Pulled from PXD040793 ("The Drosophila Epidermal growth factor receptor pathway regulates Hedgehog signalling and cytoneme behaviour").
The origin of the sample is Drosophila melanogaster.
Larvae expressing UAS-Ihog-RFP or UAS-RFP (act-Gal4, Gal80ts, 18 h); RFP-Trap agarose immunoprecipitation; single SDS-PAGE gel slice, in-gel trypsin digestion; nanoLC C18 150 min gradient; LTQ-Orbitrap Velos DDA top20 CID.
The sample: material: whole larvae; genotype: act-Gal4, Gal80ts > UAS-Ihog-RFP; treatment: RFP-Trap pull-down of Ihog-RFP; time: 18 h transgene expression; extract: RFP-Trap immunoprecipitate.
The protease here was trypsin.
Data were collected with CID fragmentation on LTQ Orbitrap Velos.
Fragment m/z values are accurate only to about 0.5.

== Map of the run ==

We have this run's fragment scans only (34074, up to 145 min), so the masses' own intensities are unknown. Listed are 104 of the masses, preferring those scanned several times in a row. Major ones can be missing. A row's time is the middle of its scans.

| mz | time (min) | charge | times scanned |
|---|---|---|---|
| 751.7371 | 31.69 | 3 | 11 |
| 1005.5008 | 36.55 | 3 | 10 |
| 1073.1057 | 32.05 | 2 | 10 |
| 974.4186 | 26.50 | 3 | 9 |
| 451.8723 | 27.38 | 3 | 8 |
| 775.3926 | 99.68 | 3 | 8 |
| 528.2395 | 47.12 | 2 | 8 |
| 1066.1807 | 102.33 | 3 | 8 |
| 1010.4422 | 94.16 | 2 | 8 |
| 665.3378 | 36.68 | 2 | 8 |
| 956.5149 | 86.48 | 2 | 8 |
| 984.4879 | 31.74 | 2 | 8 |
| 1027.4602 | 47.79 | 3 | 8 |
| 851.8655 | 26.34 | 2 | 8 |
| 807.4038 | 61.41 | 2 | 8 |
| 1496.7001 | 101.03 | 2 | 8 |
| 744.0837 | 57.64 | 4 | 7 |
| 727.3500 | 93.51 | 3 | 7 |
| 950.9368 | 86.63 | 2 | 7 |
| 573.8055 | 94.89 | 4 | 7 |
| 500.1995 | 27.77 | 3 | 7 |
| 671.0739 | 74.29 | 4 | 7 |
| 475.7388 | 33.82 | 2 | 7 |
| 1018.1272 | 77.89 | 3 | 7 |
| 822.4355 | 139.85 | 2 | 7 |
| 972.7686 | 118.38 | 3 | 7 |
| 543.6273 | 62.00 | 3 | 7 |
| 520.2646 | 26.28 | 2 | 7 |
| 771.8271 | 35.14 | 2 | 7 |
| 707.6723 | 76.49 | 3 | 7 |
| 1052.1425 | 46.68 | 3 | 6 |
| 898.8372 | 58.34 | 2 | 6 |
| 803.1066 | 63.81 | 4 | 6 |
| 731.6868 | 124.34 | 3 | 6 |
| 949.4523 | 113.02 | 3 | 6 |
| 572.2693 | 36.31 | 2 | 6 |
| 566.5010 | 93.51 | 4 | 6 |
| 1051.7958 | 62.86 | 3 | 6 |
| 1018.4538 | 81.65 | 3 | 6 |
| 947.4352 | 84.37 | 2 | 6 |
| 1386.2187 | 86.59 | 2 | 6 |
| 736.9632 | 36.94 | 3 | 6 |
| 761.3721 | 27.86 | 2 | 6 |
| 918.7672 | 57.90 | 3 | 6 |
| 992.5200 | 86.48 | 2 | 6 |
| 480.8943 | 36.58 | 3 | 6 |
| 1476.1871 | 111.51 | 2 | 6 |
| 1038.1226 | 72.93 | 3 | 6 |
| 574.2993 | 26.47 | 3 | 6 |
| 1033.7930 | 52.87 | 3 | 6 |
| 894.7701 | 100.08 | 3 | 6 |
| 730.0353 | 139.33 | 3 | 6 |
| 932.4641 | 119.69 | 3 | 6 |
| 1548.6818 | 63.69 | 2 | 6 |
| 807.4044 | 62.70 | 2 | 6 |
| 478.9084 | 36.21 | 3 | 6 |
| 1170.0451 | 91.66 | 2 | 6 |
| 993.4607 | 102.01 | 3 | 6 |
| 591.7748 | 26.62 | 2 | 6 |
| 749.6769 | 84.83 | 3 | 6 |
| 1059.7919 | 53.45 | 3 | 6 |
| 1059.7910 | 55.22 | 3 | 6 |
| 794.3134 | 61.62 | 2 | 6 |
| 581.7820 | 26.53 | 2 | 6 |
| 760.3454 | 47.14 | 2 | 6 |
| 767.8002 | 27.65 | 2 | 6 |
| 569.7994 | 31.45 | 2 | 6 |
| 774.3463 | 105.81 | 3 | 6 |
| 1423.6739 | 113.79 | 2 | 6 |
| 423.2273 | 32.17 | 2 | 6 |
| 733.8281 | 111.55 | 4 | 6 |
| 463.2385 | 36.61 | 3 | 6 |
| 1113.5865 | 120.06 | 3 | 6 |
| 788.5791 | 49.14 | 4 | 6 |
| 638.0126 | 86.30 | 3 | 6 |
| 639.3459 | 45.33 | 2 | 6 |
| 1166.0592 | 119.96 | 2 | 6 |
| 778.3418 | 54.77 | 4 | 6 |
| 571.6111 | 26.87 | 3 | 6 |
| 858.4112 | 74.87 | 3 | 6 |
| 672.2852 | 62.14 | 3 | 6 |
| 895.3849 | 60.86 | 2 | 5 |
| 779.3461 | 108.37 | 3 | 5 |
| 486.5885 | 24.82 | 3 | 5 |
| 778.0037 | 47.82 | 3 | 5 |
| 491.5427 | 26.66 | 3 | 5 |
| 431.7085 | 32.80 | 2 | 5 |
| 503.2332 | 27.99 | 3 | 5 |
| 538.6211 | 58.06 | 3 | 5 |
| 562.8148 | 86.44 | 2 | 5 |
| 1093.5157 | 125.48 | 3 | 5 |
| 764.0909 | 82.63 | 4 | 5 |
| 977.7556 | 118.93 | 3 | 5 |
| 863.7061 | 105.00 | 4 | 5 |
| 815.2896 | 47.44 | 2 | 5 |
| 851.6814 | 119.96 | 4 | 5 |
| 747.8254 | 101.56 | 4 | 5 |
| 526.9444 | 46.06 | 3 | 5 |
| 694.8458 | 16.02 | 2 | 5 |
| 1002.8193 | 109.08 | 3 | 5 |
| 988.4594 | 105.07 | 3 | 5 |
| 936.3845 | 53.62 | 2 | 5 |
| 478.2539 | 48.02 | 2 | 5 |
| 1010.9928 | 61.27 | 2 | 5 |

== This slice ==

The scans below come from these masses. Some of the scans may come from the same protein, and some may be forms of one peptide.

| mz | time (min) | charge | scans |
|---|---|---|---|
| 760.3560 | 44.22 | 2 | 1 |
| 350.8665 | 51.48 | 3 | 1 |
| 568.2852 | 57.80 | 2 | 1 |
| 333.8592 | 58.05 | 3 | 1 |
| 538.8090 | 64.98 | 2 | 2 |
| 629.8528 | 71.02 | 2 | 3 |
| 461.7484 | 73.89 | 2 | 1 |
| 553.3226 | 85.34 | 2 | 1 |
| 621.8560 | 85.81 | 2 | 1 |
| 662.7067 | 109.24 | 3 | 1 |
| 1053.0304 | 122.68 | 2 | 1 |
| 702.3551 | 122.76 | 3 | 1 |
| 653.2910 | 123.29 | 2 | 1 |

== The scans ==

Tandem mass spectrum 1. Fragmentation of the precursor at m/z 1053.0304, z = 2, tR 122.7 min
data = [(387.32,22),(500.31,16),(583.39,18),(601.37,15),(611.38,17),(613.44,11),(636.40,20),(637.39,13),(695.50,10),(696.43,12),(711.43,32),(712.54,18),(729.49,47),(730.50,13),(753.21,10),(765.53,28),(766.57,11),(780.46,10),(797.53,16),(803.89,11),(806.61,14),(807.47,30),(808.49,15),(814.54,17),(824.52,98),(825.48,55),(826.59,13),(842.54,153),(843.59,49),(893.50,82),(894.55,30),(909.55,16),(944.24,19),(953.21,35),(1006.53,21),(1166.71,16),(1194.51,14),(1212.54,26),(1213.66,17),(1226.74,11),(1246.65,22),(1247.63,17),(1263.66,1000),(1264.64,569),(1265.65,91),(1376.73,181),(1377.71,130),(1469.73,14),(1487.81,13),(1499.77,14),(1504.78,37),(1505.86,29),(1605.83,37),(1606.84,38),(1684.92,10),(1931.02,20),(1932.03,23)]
Call: AEWLTQLPC[+57.0215]IQESQFVR
Probability: 99%
Other candidates: none close
Source protein: Probable 6-phosphogluconolactonase (Pgls, Q9VZ64)
Peak assignments: 387.32: b3; 500.31: b4; 601.37: b5; 636.40: y5; 711.43: b6-H2O; 712.54: b6-H2O 13C; 729.49: b6; 730.50: b6 13C; 765.53: y6; 766.57: y6 13C; 824.52: b7-H2O; 842.54: b7; 843.59: b7 13C; 893.50: y7; 894.55: y7 13C; 953.21: y15^2; 1006.53: y8; 1212.54: b10; 1213.66: b10 13C; 1246.65: y10-NH3; 1247.63: y10-NH3 13C; 1263.66: y10; 1264.64: y10 13C; 1376.73: y11; 1377.71: y11 13C; 1469.73: b12; 1504.78: y12; 1505.86: y12 13C; 1605.83: y13; 1606.84: y13 13C; 1931.02: b16; 1932.03: b16 13C

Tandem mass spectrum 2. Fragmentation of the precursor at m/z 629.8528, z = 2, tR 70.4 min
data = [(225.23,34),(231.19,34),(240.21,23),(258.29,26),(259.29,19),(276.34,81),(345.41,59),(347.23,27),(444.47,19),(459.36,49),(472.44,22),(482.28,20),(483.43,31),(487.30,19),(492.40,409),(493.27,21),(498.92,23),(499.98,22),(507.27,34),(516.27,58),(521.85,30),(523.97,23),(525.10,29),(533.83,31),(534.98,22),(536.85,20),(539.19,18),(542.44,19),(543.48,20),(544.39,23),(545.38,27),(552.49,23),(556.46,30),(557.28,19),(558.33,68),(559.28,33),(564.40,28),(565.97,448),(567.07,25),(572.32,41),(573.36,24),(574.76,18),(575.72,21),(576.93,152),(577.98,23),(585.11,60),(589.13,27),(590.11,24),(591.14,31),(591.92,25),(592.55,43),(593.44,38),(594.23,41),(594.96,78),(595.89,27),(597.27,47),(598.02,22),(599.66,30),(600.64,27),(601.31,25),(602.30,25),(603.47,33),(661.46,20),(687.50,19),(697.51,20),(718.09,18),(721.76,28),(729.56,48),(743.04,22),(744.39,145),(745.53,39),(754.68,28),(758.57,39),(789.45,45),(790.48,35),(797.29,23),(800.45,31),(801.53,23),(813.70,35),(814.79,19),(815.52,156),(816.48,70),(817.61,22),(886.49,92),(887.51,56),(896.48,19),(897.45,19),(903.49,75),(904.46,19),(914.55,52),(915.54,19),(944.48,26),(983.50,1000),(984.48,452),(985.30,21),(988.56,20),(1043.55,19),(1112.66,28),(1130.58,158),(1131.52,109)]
Call: KFPAAWVNPTK
Probability: 98%
Other candidates: none close
Source protein: Probable 6-phosphogluconolactonase (Pgls, Q9VZ64)
Peak assignments: 231.19: y2-NH3; 276.34: b2; 459.36: y4; 492.40: y9^2; 558.33: y5; 559.28: y5 13C; 565.97: y10^2; 744.39: y6; 745.53: y6 13C; 800.45: b7; 815.52: y7; 816.48: y7 13C; 886.49: y8; 887.51: y8 13C; 914.55: b8; 915.54: b8 13C; 983.50: y9; 984.48: y9 13C; 1130.58: y10; 1131.52: y10 13C

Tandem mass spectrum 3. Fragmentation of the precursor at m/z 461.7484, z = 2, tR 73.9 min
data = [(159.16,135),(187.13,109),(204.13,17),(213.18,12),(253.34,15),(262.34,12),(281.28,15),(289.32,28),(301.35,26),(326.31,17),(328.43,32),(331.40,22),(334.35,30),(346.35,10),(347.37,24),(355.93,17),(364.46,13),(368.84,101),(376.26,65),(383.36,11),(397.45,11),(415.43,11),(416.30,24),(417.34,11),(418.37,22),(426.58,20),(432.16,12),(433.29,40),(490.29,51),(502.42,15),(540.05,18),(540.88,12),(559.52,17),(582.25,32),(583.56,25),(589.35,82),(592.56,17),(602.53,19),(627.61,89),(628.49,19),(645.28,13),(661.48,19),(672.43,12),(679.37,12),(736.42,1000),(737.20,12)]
Call: SVFVDLDK
Probability: 99%
Other candidates: none close
Source protein: Probable 6-phosphogluconolactonase (Pgls, Q9VZ64)
Peak assignments: 159.16: a2; 187.13: b2; 334.35: b3; 368.84: y6^2; 416.30: b4-NH3; 418.37: y7^2; 433.29: b4; 490.29: y4; 589.35: y5; 736.42: y6

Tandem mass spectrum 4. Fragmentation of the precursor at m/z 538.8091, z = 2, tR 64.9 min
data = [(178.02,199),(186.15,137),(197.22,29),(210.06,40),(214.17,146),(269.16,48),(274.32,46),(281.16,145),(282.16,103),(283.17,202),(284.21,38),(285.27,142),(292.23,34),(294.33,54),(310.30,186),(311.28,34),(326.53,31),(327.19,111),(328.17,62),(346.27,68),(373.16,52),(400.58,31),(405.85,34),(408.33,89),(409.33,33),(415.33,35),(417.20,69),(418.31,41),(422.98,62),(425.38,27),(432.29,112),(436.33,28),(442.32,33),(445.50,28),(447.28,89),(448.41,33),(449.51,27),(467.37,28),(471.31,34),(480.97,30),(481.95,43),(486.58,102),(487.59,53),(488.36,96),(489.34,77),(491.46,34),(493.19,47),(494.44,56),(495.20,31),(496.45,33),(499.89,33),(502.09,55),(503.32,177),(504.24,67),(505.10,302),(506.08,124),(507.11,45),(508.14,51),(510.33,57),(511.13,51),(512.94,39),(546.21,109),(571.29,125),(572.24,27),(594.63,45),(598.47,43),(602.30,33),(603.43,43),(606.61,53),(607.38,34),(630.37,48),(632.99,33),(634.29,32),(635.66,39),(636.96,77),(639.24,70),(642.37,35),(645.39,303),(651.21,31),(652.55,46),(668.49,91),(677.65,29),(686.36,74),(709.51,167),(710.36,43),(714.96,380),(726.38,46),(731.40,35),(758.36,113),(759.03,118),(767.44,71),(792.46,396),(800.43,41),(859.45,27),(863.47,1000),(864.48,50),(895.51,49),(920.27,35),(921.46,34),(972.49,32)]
Call: NVAFVVTGAAK
Probability: 99%
Other candidates: none close
Source protein: Probable 6-phosphogluconolactonase (Pgls, Q9VZ64)
Peak assignments: 186.15: a2; 214.17: b2; 285.27: b3; 346.27: y4; 432.29: b4 or y9^2; 447.28: y5; 448.41: y5 13C; 503.32: a5; 546.21: y6; 630.37: b6; 645.39: y7; 731.40: b7; 792.46: y8; 859.45: b9; 863.47: y9; 864.48: y9 13C

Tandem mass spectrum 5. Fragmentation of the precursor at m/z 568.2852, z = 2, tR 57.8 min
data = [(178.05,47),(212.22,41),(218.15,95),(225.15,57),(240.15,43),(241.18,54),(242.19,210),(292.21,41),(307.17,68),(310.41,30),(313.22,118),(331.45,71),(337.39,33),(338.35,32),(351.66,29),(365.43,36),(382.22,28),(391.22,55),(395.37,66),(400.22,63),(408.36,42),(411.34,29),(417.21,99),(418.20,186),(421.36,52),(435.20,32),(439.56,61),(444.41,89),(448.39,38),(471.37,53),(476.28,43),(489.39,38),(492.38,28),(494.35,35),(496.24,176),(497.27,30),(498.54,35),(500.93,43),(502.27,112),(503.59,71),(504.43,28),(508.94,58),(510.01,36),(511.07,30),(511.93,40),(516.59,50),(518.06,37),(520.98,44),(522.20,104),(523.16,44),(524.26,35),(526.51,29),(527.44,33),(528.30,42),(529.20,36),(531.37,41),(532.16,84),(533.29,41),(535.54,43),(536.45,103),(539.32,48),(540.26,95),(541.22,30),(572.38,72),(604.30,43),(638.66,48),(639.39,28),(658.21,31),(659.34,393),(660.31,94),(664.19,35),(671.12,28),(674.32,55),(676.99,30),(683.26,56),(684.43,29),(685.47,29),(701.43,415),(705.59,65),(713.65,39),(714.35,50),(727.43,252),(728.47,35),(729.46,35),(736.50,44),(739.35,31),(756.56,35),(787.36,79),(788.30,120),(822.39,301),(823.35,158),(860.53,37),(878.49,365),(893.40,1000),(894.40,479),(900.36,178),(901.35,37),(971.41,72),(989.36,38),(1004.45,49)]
Call: LQAYYTYGR isolated at M+1
Probability: 99%
Other candidates: none close
Source protein: ATP-binding cassette sub-family D member 3 (Abcd3, Q9VWC8)
Peak assignments: 225.15: b2-NH3; 242.19: b2; 313.22: b3; 476.28: b4; 496.24: y4; 497.27: y4 13C; 502.27: y8-H2O^2; 639.39: b5; 659.34: y5; 660.31: y5 13C; 822.39: y6; 823.35: y6 13C; 893.40: y7; 894.40: y7 13C; 1004.45: y8-NH3

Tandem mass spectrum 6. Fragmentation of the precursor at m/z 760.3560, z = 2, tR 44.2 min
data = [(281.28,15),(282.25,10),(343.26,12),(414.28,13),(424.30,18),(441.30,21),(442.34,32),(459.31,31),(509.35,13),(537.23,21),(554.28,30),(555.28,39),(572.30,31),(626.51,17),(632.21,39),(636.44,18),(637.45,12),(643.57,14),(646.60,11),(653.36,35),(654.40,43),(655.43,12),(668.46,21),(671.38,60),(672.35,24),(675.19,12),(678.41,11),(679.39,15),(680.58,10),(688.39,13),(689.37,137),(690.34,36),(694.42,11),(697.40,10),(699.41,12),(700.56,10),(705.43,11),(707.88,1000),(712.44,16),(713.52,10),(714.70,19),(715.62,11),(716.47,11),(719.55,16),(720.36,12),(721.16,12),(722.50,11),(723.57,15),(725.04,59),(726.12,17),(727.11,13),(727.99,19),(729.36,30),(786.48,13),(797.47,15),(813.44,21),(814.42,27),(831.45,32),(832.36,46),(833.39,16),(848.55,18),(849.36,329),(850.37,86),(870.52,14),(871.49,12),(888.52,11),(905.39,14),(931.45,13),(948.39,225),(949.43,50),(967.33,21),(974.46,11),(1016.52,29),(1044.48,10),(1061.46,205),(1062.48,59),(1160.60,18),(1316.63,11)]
Call: SGTNVLVC[+57.0215]GPNGC[+57.0215]GK
Probability: 99%
Other candidates: none close
Source protein: ATP-binding cassette sub-family D member 3 (Abcd3, Q9VWC8)
Peak assignments: 441.30: b5-H2O; 442.34: b5-NH3; 459.31: b5; 554.28: b6-H2O; 555.28: b6-NH3; 572.30: b6; 632.21: y6; 653.36: b7-H2O; 654.40: b7-NH3; 655.43: b7-NH3 13C; 671.38: b7; 689.37: y7; 690.34: y7 13C; 707.88: y14-H2O^2; 813.44: b8-H2O; 814.42: b8-NH3; 831.45: b8; 832.36: y8-NH3; 833.39: y8-NH3 13C; 849.36: y8; 850.37: y8 13C; 948.39: y9; 949.43: y9 13C; 967.33: b10-H2O; 1061.46: y10; 1062.48: y10 13C

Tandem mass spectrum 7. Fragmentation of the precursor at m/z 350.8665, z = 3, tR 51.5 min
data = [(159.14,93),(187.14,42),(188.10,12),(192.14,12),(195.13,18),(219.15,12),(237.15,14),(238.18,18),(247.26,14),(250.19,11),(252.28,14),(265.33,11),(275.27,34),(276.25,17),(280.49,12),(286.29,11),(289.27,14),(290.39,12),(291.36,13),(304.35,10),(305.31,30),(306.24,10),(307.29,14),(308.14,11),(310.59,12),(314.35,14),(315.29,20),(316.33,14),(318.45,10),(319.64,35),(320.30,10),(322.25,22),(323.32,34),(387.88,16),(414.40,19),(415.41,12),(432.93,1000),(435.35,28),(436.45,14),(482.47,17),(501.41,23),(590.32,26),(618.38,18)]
Call: SVFVDLDKK
Probability: 99%
Other candidates: none close
Source protein: Probable 6-phosphogluconolactonase (Pgls, Q9VZ64)
Peak assignments: 159.14: a2; 187.14: b2; 275.27: y2; 432.93: y7^2

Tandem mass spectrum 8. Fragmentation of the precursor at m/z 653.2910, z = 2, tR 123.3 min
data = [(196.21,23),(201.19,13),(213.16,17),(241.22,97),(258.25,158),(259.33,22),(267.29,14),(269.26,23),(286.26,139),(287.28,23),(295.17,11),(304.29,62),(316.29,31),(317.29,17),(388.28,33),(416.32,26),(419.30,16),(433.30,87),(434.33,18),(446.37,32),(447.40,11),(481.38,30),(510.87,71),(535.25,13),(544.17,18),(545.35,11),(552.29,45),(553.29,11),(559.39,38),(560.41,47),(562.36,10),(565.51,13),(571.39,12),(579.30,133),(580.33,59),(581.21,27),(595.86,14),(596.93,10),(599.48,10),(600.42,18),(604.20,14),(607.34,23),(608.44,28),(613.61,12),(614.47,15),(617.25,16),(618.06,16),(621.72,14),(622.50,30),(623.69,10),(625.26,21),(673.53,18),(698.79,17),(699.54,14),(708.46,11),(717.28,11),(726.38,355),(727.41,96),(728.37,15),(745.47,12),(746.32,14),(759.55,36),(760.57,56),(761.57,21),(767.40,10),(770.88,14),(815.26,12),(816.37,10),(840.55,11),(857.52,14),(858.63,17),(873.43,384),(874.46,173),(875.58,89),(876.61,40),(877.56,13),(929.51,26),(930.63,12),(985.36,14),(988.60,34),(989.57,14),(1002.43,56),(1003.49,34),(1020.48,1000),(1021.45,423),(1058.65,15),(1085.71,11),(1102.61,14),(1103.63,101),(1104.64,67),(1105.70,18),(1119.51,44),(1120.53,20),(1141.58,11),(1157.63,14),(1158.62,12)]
Call: WVFFFC[+57.0215]DER
Probability: 99%
Other candidates: none close
Source protein: Probable 6-phosphogluconolactonase (Pgls, Q9VZ64)
Peak assignments: 258.25: a2; 286.26: b2; 304.29: y2; 433.30: b3; 434.33: b3 13C; 510.87: y7^2; 560.41: y8^2; 579.30: y4; 580.33: b4; 581.21: b4 13C; 726.38: y5; 873.43: y6; 874.46: y6 13C; 1020.48: y7; 1021.45: y7 13C; 1103.63: a8; 1119.51: y8; 1120.53: y8 13C

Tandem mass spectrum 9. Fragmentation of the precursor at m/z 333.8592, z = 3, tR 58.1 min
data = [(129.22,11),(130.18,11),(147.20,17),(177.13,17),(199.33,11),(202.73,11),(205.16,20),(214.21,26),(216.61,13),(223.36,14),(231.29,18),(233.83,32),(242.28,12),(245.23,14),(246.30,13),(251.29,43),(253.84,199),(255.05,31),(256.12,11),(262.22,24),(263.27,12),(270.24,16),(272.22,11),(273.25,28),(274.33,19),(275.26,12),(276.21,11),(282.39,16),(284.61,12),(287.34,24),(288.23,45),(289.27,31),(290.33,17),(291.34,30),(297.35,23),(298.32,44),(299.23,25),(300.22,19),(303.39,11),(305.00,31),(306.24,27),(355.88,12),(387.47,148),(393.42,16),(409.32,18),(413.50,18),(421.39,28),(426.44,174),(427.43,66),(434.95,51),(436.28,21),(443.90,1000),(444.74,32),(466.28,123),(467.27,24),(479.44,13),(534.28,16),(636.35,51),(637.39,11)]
Call: ILHGLGFDK
Probability: 99%
Other candidates: none close
Source protein: ATP-binding cassette sub-family F member 2 (Dmel\CG9281, Q9VXR5)
Peak assignments: 233.83: y4^2; 262.22: y2; 387.47: y7^2; 421.39: b4; 443.90: y8^2; 466.28: y4; 467.27: y4 13C; 636.35: y6; 637.39: y6 13C

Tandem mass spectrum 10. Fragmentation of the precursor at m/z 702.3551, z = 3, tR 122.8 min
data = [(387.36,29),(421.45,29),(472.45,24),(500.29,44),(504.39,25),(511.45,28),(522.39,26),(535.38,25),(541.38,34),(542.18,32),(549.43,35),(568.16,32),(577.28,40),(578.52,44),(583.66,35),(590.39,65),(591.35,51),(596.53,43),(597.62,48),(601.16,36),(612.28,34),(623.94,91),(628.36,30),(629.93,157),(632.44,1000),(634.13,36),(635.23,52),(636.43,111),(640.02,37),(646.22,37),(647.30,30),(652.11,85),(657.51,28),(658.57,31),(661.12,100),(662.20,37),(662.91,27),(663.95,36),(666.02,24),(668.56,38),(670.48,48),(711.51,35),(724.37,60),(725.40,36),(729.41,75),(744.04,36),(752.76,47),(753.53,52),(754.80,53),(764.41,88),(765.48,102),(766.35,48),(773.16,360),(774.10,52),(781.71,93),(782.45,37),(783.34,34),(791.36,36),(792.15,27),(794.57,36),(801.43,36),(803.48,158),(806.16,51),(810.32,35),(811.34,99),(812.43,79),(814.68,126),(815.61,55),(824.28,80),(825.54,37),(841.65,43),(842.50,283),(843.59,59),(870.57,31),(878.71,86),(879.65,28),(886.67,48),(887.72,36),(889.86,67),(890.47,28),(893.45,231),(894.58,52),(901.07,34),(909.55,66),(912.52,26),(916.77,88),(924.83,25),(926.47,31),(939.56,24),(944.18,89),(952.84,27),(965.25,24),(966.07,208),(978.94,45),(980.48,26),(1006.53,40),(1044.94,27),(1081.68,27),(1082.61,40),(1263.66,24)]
The same neutral mass as scan 1, in a different charge state and at about the same time. The peaks in common include that scan's b4, b6, b7, y5, y6, y7, y8 and y10.
Call: AEWLTQLPC[+57.0215]IQESQFVR
Probability: 99%
Other candidates: none close
Source protein: Probable 6-phosphogluconolactonase (Pgls, Q9VZ64)
Peak assignments: 500.29: b4; 549.43: y4; 632.44: y10^2; 636.43: y5; 729.41: b6; 765.48: y6; 766.35: y6 13C; 803.48: y13^2; 842.50: b7; 843.59: b7 13C; 893.45: y7; 894.58: y7 13C; 916.77: b15^2; 939.56: b8; 944.18: y15-H2O^2; 966.07: b16^2; 1006.53: y8; 1263.66: y10

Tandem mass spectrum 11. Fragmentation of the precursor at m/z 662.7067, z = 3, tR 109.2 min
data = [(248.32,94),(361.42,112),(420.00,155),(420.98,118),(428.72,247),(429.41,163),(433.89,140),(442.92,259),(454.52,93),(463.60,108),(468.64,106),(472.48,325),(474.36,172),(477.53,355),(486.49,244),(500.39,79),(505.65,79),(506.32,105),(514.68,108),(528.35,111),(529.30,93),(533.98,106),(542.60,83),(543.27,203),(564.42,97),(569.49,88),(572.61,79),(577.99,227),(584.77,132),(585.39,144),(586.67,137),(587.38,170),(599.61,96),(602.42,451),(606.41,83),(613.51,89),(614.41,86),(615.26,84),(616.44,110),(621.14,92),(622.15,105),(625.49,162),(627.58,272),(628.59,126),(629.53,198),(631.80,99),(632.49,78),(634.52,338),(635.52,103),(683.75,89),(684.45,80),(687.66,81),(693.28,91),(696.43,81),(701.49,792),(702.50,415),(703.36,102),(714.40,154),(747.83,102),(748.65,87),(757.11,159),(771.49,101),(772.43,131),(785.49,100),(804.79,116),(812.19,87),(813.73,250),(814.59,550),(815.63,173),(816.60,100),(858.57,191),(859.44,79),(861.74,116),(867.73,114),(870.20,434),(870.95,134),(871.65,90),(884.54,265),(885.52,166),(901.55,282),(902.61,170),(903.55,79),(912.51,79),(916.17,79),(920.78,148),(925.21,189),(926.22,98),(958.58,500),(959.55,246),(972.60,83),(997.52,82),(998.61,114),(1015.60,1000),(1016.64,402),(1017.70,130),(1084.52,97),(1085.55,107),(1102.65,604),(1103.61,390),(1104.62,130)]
Call: HDKFSVGLSGGSLVQLLTK
Probability: 99%
Other candidates: none close
Source protein: Probable 6-phosphogluconolactonase (Pgls, Q9VZ64)
Peak assignments: 248.32: y2; 442.92: b8^2; 474.36: y4; 486.49: b9^2; 514.68: b10^2; 528.35: b4; 585.39: y5-NH3; 602.42: y5; 634.52: b13-H2O^2; 701.49: y6; 702.50: y6 13C; 714.40: b6; 757.11: b15^2; 813.73: b16^2; 814.59: y7; 815.63: y7 13C; 867.73: y17^2; 870.20: b17^2; 884.54: b8 or y8-NH3; 901.55: y8; 902.61: y8 13C; 916.17: y18-H2O^2; 920.78: b18^2; 925.21: y18^2; 958.58: y9; 959.55: y9 13C; 1015.60: y10; 1016.64: y10 13C; 1085.55: b11; 1102.65: y11; 1103.61: y11 13C

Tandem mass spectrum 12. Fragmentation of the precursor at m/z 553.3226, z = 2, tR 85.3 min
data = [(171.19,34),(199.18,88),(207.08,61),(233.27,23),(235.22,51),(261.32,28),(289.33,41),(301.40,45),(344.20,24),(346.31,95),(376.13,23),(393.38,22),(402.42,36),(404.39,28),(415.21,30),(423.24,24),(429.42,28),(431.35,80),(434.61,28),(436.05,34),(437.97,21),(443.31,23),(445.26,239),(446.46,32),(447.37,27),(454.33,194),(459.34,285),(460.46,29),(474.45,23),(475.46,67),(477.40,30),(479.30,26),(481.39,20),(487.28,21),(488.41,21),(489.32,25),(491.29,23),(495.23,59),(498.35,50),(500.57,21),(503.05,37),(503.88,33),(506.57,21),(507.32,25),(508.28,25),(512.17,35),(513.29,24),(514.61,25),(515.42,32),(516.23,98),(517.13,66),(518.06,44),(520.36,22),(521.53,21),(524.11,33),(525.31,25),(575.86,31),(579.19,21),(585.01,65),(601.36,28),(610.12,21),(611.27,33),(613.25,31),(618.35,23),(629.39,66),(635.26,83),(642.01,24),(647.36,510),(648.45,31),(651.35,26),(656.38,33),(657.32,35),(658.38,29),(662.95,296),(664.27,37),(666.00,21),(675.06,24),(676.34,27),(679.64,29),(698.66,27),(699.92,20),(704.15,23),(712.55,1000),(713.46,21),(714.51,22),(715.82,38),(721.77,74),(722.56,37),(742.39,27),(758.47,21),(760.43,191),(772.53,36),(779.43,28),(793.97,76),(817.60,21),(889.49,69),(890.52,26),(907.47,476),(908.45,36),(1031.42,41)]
Call: VVFLTSGLNR
Probability: 99%
Other candidates: none close
Source protein: GH26015p (Dmel\CG8888, Q7K3N4)
Peak assignments: 171.19: a2; 199.18: b2; 346.31: b3; 431.35: a4; 445.26: y8-H2O^2; 454.33: y8^2; 459.34: y4 or b4; 647.36: y6; 648.45: y6 13C; 760.43: y7; 817.60: b8; 889.49: y8-H2O; 907.47: y8; 908.45: y8 13C

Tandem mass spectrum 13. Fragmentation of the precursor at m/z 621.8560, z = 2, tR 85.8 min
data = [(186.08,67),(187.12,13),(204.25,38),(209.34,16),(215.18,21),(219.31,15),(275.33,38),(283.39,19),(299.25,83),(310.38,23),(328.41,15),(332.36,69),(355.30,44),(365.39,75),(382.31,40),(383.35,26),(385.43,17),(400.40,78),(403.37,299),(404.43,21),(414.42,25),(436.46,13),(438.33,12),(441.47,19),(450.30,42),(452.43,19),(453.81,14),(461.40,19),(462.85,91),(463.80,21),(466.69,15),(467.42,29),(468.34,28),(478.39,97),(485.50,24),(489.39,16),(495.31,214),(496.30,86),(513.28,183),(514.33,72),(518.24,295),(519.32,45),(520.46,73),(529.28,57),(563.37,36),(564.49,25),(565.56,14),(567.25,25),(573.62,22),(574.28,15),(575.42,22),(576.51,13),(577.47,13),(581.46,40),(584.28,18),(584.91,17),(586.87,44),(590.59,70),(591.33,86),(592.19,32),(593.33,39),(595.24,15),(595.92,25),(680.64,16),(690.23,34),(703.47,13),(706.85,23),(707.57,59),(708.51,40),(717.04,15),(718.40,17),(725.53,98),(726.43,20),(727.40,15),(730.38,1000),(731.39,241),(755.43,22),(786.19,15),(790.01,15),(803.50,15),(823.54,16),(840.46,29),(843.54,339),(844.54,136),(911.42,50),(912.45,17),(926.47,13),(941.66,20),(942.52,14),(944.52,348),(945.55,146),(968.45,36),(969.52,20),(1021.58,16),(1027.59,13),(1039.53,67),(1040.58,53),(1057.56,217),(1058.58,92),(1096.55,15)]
Call: GQLTLIVDAGAGK
Probability: 99%
Other candidates: none close
Source protein: Probable 6-phosphogluconolactonase (Pgls, Q9VZ64)
Peak assignments: 204.25: y2; 275.33: y3; 299.25: b3; 332.36: y4; 382.31: b4-H2O; 400.40: b4; 403.37: y5; 404.43: y5 13C; 495.31: b5-H2O; 513.28: b5; 514.33: b5 13C; 518.24: y6; 519.32: y6 13C; 707.57: b7-H2O; 725.53: b7; 726.43: b7 13C; 730.38: y8; 731.39: y8 13C; 840.46: b8; 843.54: y9; 844.54: y9 13C; 911.42: b9; 912.45: b9 13C; 944.52: y10; 945.55: y10 13C; 968.45: b10; 969.52: b10 13C; 1057.56: y11; 1058.58: y11 13C

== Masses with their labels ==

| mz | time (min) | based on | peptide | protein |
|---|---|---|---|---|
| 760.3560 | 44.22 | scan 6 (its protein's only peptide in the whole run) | SGTNVLVC[+57.0215]GPNGC[+57.0215]GK | Abcd3 (rests on one peptide) |
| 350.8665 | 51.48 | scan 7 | SVFVDLDKK | Pgls |
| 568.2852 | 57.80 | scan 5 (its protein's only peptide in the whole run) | LQAYYTYGR isolated at M+1 | Abcd3 (rests on one peptide) |
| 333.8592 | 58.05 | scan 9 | ILHGLGFDK | ATP-binding cassette sub-family F member 2 (Q9VXR5) |
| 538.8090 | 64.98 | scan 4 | NVAFVVTGAAK | Pgls |
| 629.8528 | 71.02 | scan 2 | KFPAAWVNPTK | Pgls |
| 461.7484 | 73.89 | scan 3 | SVFVDLDK | Pgls |
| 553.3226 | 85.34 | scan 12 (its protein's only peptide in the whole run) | VVFLTSGLNR | GH26015p (Q7K3N4) (rests on one peptide) |
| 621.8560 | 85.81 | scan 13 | GQLTLIVDAGAGK | Pgls |
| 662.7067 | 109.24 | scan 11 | HDKFSVGLSGGSLVQLLTK | Pgls |
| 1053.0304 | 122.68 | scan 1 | AEWLTQLPC[+57.0215]IQESQFVR | Pgls |
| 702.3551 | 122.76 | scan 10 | AEWLTQLPC[+57.0215]IQESQFVR | Pgls |
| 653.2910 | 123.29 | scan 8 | WVFFFC[+57.0215]DER | Pgls |

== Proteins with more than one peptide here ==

- Scans 1, 2, 3, 4, 7, 8, 10, 11 and 13: 8 peptides of Probable 6-phosphogluconolactonase (Pgls, Q9VZ64). These scans cover residues 38-56, 68-76, 92-108, 190-200 and 206-237 of its 243 residues.
- Scans 5 and 6: 2 peptides of ATP-binding cassette sub-family D member 3 (Abcd3, Q9VWC8). These scans cover residues 358-366 and 471-485 of its 665 residues.